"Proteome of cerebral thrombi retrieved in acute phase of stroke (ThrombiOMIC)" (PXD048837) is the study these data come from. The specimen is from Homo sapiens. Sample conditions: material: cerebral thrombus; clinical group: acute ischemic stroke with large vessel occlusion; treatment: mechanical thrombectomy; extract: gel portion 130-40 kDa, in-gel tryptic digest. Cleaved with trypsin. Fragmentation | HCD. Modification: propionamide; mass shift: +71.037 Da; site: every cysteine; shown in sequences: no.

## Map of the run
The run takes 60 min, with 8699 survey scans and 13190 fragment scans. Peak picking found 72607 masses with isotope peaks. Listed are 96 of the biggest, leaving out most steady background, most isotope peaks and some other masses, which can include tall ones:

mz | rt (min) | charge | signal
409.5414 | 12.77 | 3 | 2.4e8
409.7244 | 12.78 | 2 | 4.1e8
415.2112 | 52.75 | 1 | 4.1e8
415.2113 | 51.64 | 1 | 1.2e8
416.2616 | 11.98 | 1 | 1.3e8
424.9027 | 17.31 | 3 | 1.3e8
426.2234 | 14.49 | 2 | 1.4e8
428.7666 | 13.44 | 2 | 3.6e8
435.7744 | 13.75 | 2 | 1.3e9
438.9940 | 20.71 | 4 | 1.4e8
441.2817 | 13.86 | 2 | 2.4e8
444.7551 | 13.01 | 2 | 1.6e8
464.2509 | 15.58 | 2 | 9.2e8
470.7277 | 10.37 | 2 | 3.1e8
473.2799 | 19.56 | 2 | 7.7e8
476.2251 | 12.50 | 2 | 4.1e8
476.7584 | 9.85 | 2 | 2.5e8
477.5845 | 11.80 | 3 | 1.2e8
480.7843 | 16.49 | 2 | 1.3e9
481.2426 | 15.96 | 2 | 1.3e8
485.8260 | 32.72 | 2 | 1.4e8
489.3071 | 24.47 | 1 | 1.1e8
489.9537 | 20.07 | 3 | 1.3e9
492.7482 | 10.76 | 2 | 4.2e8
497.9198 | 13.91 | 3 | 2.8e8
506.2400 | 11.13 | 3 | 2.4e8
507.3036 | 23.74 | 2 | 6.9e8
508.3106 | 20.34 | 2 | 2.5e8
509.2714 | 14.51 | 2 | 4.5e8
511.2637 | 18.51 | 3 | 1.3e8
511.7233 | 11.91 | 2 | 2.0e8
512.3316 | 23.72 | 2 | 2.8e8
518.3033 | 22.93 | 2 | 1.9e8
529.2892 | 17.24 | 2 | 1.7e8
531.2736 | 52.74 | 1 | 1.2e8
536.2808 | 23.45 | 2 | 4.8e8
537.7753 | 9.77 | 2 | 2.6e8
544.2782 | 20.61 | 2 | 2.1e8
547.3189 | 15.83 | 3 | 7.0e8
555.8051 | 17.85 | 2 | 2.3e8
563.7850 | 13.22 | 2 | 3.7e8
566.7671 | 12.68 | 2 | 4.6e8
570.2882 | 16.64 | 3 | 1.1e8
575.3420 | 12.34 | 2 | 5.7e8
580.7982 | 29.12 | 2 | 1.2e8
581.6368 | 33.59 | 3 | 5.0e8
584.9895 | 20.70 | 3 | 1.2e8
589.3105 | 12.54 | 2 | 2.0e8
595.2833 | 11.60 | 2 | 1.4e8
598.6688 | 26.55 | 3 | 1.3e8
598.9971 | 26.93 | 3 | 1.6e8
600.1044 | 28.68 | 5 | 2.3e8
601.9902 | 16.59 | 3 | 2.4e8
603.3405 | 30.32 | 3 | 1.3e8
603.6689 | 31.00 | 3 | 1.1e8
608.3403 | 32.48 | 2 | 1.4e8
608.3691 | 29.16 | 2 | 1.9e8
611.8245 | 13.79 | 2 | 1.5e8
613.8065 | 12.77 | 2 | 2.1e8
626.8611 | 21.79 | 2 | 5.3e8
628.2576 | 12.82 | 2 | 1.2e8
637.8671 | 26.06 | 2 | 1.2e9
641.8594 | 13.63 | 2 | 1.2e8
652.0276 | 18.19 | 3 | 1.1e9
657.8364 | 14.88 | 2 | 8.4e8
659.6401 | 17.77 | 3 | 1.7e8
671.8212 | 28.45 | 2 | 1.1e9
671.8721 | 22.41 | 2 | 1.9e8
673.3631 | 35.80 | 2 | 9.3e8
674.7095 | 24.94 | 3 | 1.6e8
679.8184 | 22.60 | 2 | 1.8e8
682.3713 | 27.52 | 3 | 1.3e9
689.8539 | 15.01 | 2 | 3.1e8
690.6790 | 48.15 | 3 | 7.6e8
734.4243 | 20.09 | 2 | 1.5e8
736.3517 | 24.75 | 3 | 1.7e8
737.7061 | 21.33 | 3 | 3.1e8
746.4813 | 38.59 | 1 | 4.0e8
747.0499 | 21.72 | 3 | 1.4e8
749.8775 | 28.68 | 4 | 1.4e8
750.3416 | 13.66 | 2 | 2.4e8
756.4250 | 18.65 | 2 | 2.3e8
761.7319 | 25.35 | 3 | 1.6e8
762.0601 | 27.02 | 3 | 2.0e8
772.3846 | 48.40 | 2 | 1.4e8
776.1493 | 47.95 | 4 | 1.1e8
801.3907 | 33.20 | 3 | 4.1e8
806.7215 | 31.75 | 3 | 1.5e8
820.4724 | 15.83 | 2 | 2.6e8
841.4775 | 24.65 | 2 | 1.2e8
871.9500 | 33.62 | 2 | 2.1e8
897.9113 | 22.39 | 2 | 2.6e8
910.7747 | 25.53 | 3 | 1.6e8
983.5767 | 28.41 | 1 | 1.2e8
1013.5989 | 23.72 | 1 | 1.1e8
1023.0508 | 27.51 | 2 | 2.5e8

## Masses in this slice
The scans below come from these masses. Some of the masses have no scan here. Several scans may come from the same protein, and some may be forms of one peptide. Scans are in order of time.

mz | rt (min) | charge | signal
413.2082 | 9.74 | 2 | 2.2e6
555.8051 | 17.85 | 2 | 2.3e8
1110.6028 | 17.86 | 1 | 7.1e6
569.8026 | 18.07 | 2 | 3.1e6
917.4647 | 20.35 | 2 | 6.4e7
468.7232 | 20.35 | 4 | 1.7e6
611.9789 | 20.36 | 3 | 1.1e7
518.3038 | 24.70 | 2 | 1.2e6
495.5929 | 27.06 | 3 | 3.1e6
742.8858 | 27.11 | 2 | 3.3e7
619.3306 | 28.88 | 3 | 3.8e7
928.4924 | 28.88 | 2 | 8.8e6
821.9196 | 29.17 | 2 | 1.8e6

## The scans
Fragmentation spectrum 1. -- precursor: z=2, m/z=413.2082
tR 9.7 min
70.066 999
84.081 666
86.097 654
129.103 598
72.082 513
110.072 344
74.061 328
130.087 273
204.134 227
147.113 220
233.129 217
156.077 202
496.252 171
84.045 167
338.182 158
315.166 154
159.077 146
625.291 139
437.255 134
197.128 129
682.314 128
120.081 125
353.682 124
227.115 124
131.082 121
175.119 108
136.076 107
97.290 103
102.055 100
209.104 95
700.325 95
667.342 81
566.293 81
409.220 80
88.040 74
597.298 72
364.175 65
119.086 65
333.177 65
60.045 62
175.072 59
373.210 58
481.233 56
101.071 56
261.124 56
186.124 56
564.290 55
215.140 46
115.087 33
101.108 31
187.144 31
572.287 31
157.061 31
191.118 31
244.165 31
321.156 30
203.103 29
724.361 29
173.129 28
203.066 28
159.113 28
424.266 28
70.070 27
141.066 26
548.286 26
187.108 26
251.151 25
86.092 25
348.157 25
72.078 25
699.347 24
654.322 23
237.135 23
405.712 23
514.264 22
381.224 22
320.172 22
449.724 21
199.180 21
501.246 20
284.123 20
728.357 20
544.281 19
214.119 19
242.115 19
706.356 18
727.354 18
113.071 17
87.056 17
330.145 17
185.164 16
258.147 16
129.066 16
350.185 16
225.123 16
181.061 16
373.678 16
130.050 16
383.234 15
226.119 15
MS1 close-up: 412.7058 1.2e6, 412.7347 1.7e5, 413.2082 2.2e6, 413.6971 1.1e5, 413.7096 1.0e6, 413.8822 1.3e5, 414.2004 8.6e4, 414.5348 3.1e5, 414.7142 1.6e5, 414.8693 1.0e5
First choice: TGTEVYR, probability 99%
Protein: Platelet glycoprotein 4 (CD36, P16671)
Peak identities: imm. V (72.08); a1 (74.06); imm. E-H2O (84.05); y2 (338.18); b2 (159.08); y3 (437.26); y6-H2O(2+) (353.68); a2 (131.08); y1 (175.12); imm. Y (136.08); imm. E (102.06); y5 (667.34); y4 (566.29); y2-NH3 (321.16); y6 (724.36); b2-H2O (141.07); y4-H2O (548.29); y2-H2O (320.17); b3-H2O (242.12); y6-H2O (706.36)

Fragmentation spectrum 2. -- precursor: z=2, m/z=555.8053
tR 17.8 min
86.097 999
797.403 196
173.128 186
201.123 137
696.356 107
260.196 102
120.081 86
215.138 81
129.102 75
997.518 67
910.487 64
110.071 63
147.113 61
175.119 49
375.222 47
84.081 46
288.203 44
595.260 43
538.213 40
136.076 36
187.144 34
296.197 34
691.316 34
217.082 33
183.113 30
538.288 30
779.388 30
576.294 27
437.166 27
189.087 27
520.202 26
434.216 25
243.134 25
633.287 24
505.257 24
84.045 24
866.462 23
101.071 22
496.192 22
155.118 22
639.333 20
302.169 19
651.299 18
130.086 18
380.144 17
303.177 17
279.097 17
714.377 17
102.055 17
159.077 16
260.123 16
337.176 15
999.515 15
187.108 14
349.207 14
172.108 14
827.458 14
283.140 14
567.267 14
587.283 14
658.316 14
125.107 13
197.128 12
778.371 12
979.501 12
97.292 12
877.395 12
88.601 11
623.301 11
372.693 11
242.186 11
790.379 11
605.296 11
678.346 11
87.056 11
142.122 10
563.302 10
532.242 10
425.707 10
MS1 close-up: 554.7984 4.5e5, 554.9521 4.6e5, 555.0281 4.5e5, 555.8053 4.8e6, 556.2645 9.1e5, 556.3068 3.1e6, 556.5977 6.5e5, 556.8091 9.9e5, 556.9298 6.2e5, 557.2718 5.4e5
First choice: LSITGTYDLK, probability 99%
Protein: Alpha-1-antitrypsin (SERPINA1, P01009)
Peak identities: imm. L/I (86.10); y7 (797.40); a2 (173.13); b2 (201.12); y6 (696.36); y2 (260.20); int. IT (215.14); y1-H2O (129.10); y9 (997.52); y8 (910.49); y1 (147.11); y3 (375.22); imm. K-NH3 (84.08); imm. Y (136.08); int. IT-CO (187.14); b3-H2O (296.20); b2-H2O (183.11); y4 (538.29); y7-H2O (779.39); int. GTYD (437.17); y5 (639.33); int. SIT (302.17); y1-NH3 (130.09); int. TYD (380.14); int. YD (279.10); int. TG (159.08); int. TGT (260.12); int. IT-H2O (197.13); y9-H2O (979.50); y2-H2O (242.19); y6-H2O (678.35)

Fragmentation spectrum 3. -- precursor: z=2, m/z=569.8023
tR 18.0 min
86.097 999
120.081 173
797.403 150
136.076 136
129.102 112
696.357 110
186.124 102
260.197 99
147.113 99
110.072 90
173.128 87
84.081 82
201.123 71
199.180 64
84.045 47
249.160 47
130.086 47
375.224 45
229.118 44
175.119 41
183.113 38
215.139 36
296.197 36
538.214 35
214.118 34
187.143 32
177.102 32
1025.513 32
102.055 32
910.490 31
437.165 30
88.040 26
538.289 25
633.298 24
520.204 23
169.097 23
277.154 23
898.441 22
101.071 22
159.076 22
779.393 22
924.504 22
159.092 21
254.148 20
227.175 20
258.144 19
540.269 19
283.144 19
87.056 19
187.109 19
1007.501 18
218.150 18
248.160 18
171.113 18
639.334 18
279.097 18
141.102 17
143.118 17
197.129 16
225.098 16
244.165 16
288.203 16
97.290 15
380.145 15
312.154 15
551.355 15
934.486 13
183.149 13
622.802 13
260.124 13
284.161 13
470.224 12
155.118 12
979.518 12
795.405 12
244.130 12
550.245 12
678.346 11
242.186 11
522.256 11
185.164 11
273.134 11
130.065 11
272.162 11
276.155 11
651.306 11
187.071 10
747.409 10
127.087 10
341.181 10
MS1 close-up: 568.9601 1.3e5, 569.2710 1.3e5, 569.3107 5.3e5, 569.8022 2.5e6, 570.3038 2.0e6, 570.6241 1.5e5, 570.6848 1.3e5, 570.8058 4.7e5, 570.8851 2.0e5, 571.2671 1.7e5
Against scan 2, the neutral mass is about 27.99 Da heavier. Shared peaks include scan 2's y1, y2, y3, y4, y5, y6, y7 and y8. Moved by the same mass: that scan's b2 to 229.12, y9 to 1025.51.
First choice: LS[Formyl]ITGTYDLK, probability 80% or [Formyl]-LSITGTYDLK, probability 10%
Too few site-determining ions to place the modification firmly.
Protein: Alpha-1-antitrypsin (SERPINA1, P01009)
Peak identities for the leading candidate: imm. L/I (86.10); y7 (797.40); imm. Y (136.08); y1-H2O (129.10); y6 (696.36); y2 (260.20); y1 (147.11); imm. K-NH3 (84.08); a2 (201.12); y1-NH3 (130.09); y3 (375.22); b2 (229.12); int. IT (215.14); int. IT-CO (187.14); y9 (1025.51); y8 (910.49); int. GTYD (437.17); imm. D (88.04); y4 (538.29); int. TG (159.08); y7-H2O (779.39); int. ITG-H2O (254.15); y9-H2O (1007.50); y5 (639.33); int. YD (279.10); int. IT-H2O (197.13); int. TYD (380.15); int. TGT (260.12); y6-H2O (678.35); y2-H2O (242.19); int. ITG (272.16)

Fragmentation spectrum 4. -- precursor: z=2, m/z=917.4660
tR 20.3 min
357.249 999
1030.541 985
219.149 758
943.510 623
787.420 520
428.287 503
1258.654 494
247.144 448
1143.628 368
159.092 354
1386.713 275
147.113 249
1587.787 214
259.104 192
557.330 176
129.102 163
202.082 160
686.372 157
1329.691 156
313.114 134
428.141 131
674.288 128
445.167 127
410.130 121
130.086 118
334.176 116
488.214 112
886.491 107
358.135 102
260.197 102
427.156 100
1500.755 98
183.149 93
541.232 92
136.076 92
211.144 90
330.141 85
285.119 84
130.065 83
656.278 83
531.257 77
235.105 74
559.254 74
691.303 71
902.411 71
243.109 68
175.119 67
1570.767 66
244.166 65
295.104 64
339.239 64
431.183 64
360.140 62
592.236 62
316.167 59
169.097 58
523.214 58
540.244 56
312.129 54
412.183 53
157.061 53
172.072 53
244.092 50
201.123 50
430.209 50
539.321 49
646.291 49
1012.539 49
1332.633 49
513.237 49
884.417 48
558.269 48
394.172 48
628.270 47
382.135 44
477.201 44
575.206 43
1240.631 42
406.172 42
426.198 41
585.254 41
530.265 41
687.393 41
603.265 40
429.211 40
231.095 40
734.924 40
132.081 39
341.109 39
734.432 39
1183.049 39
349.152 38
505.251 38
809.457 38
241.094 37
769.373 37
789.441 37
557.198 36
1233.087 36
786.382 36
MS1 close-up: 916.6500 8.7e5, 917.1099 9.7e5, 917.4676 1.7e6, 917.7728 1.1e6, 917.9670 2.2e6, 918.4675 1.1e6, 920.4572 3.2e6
First choice: VFSNGADLSGVTEEAPLK, probability 99%
Protein: Alpha-1-antitrypsin (SERPINA1, P01009)
Peak identities: y3 (357.25); y10 (1030.54); a2 (219.15); y9 (943.51); y7 (787.42); y4 (428.29); y12 (1258.65); b2 (247.14); y11 (1143.63); y14 (1386.71); y1 (147.11); y16 (1587.79); int. SNG (259.10); y5 (557.33); y1-H2O (129.10); int. SN (202.08); y6 (686.37); y13 (1329.69); y1-NH3 (130.09); b3 (334.18); b5-NH3 (488.21); y8 (886.49); int. NGAD (358.14); y2 (260.20); y15 (1500.76); int. PL-CO (183.15); int. PL (211.14); int. SNGA (330.14); b6-NH3 (559.25); b7 (691.30); int. NGA (243.11); y16-NH3 (1570.77); y3-H2O (339.24); int. TEE (360.14); b3-H2O (316.17); int. AP (169.10); int. NG (172.07); int. GAD (244.09); int. LS (201.12); b4-H2O (430.21); y5-H2O (539.32); y10-H2O (1012.54); b6-H2O (558.27); y12-H2O (1240.63); int. FSNG (406.17); int. TE (231.10); int. FSN (349.15); int. SNG-H2O (241.09); b8-H2O (786.38)

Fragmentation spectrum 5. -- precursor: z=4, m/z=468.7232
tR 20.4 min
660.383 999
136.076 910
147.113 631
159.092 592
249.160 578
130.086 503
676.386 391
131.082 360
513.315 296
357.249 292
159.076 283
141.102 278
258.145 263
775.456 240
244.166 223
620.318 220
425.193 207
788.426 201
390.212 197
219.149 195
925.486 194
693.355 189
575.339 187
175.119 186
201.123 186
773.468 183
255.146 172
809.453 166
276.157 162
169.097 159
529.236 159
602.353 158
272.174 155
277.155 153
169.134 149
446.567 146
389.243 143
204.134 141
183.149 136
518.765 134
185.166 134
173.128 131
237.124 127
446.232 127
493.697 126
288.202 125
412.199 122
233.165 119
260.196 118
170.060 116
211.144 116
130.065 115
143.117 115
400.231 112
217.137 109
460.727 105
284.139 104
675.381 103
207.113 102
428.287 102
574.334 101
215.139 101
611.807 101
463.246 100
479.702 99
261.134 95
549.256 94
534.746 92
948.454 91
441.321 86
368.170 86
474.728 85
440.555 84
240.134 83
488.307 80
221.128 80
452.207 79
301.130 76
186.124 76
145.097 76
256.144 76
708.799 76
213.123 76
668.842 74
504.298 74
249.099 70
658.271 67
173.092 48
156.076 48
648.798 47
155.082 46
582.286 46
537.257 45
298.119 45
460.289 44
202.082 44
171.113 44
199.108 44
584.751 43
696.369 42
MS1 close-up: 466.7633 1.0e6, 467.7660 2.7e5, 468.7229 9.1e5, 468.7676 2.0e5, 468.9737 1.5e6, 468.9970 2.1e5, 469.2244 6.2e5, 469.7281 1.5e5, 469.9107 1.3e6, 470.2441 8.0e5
First choice: VFSNGADLSGVTEEAPLK + a calcium ion in place of two protons (+37.947 Da) (site open), probability 40% or something unlisted, probability 60%
Protein: Alpha-1-antitrypsin (SERPINA1, P01009), if the peptide is right
Peak identities: y1 (147.11); y1-NH3 (130.09); y3 (357.25); a2 (219.15); y2 (260.20); y4 (428.29); y10(2+) (534.75); y12(2+) (648.80); y11-H2O(2+) (582.29)

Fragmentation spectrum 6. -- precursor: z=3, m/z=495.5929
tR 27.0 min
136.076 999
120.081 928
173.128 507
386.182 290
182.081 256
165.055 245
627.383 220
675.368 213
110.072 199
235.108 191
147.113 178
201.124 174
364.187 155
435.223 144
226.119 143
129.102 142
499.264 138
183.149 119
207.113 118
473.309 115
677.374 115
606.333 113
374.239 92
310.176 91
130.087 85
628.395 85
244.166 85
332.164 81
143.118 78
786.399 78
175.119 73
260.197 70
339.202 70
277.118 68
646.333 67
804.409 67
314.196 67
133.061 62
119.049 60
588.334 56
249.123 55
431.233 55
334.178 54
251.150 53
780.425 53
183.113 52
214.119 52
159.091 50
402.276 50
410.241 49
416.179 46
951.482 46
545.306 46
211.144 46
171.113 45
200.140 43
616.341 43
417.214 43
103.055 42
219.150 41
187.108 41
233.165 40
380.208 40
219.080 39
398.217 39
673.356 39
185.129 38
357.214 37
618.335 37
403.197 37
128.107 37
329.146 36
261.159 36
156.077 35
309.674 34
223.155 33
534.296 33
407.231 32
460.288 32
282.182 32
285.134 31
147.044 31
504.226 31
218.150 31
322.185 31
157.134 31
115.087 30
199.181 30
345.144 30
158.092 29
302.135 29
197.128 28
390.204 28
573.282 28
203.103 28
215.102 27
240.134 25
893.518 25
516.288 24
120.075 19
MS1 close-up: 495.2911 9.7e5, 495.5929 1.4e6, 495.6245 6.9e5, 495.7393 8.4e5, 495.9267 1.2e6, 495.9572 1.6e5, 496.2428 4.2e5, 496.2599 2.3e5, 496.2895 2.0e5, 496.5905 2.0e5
First choice: SIYAVFESDVNLK, probability 99%
Protein: Platelet glycoprotein 4 (CD36, P16671)
Peak identities: imm. Y (136.08); imm. F (120.08); a2 (173.13); y6 (675.37); int. YA (235.11); y1 (147.11); b2 (201.12); b3 (364.19); b4 (435.22); y1-H2O (129.10); int. YA-CO (207.11); y4 (473.31); y3 (374.24); y1-NH3 (130.09); int. AV-CO (143.12); y7-H2O (786.40); y2 (260.20); int. FE (277.12); y7 (804.41); y5 (588.33); int. FE-CO (249.12); int. YAV (334.18); b2-H2O (183.11); int. VN (214.12); int. SDVN (416.18); y8 (951.48); int. AV (171.11); b4-H2O (417.21); int. DV-CO (187.11); y3-NH3 (357.21); int. DVN (329.15); b5 (534.30); a4 (407.23); int. SDV (302.14); int. DV (215.10)

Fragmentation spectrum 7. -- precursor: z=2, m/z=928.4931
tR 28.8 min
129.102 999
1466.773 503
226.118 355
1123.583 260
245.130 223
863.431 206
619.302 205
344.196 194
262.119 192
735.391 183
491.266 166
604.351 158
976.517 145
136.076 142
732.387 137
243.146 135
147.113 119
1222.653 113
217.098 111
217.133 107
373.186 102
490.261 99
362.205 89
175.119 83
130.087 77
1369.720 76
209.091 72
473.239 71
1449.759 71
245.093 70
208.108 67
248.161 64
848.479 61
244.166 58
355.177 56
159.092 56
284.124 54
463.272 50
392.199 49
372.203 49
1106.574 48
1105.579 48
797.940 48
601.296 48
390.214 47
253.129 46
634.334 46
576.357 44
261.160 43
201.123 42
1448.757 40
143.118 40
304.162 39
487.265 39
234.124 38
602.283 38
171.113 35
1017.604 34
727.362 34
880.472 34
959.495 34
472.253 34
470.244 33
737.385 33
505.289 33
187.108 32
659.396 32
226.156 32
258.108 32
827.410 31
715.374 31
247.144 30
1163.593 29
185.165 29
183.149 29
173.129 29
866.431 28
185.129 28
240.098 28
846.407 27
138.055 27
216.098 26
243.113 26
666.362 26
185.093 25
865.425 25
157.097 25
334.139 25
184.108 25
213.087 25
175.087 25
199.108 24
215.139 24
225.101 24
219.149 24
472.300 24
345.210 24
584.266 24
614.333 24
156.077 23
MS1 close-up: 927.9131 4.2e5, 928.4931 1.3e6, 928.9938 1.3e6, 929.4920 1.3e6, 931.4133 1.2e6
First choice: FNKPFVFLMIEQNTK, probability 99%
Protein: Alpha-1-antitrypsin (SERPINA1, P01009)
Peak identities: y1-H2O (129.10); y12 (1466.77); y9 (1123.58); int. PF (245.13); y7 (863.43); y5 (619.30); y3-H2O (344.20); b2 (262.12); int. PFVFLM (735.39); int. PFVF (491.27); int. PFVFL (604.35); y8 (976.52); y6 (732.39); int. NK (243.15); y1 (147.11); y10 (1222.65); int. PF-CO (217.13); b3-NH3 (373.19); y4 (490.26); y3 (362.21); y1-NH3 (130.09); y11 (1369.72); y4-NH3 (473.24); y12-NH3 (1449.76); b2-NH3 (245.09); y2 (248.16); int. FLM (392.20); b3-H2O (372.20); y9-H2O M+1 (1106.57); y9-H2O (1105.58); y13(2+) (797.94); y5-H2O (601.30); b3 (390.21); b5 (634.33); int. FL (261.16); y12-H2O (1448.76); b4 (487.27); a2 (234.12); y5-NH3 (602.28); b7 (880.47); y8-NH3 (959.50); y4-H2O (472.25); b4-NH3 (470.24); int. KP (226.16); int. EQ (258.11); int. FV (247.14); int. EQ-H2O (240.10); y7-NH3 (846.41); int. NT (216.10); int. FV-CO (219.15)

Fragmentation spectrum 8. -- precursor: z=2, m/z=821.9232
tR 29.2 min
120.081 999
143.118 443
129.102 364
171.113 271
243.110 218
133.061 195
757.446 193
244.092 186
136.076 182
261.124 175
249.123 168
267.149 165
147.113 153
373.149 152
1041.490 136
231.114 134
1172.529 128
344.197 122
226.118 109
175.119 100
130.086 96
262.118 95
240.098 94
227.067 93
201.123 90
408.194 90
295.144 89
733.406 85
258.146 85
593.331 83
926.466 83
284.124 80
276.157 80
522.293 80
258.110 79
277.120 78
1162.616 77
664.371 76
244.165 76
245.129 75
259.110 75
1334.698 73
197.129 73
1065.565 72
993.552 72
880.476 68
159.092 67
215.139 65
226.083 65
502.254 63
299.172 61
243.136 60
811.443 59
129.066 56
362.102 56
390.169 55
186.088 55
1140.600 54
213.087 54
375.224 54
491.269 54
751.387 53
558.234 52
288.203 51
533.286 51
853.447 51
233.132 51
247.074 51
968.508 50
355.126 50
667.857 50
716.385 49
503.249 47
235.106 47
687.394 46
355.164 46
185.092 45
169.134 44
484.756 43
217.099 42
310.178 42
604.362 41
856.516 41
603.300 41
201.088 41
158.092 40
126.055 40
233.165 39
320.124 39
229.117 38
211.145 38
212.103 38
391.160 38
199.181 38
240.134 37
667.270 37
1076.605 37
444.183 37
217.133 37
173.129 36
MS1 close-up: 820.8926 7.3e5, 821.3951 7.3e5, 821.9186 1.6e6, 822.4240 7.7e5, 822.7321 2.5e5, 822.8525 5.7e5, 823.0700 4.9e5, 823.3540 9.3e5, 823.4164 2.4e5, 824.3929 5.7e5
First choice: FNKPFVFLM[Oxidation]IEQN, probability 80% or something unlisted, probability 20%
Protein: Alpha-1-antitrypsin (SERPINA1, P01009), if the peptide is right
Peak identities: imm. F (120.08); y2-H2O (243.11); y1 (133.06); y2-NH3 (244.09); y2 (261.12); int. PFV (344.20); b2 (262.12); int. FLM[Oxidation] (408.19); b6 (733.41); b8 (993.55); b7 (880.48); y3 (390.17); b9 (1140.60); int. PFVF (491.27); int. PFVFLM[Oxidation] (751.39); b6-NH3 (716.39); y4 (503.25); b9-CH4SO (1076.61)

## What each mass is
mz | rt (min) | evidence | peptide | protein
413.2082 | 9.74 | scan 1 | TGTEVYR | CD36
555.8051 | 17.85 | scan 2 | LSITGTYDLK | SERPINA1
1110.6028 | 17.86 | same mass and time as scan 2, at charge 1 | LSITGTYDLK | SERPINA1
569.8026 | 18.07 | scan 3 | LS[Formyl]ITGTYDLK (site uncertain) | SERPINA1
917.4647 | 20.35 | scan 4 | VFSNGADLSGVTEEAPLK | SERPINA1
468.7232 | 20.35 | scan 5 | VFSNGADLSGVTEEAPLK with a calcium ion in place of two protons (+37.947 Da); the site is not settled (only a guess) | SERPINA1, if the peptide is right
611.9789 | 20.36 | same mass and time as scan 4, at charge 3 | VFSNGADLSGVTEEAPLK | SERPINA1
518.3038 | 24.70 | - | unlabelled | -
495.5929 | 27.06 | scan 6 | SIYAVFESDVNLK | CD36
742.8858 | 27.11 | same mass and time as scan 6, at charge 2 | SIYAVFESDVNLK | CD36
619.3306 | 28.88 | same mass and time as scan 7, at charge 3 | FNKPFVFLMIEQNTK | SERPINA1
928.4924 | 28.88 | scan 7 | FNKPFVFLMIEQNTK | SERPINA1
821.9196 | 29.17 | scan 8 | FNKPFVFLM[Oxidation]IEQN (uncertain) | SERPINA1, if the peptide is right

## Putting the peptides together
- Scans 1 and 6: 2 peptides of Platelet glycoprotein 4 (CD36, P16671). These scans cover residues 57-63 and 274-286 of its 472 residues.
- Scans 2, 3, 4 and 7: 3 peptides of Alpha-1-antitrypsin (SERPINA1, P01009). These scans cover residues 315-324, 335-352 and 390-404 of its 418 residues. Scans 5 and 8 may belong here too.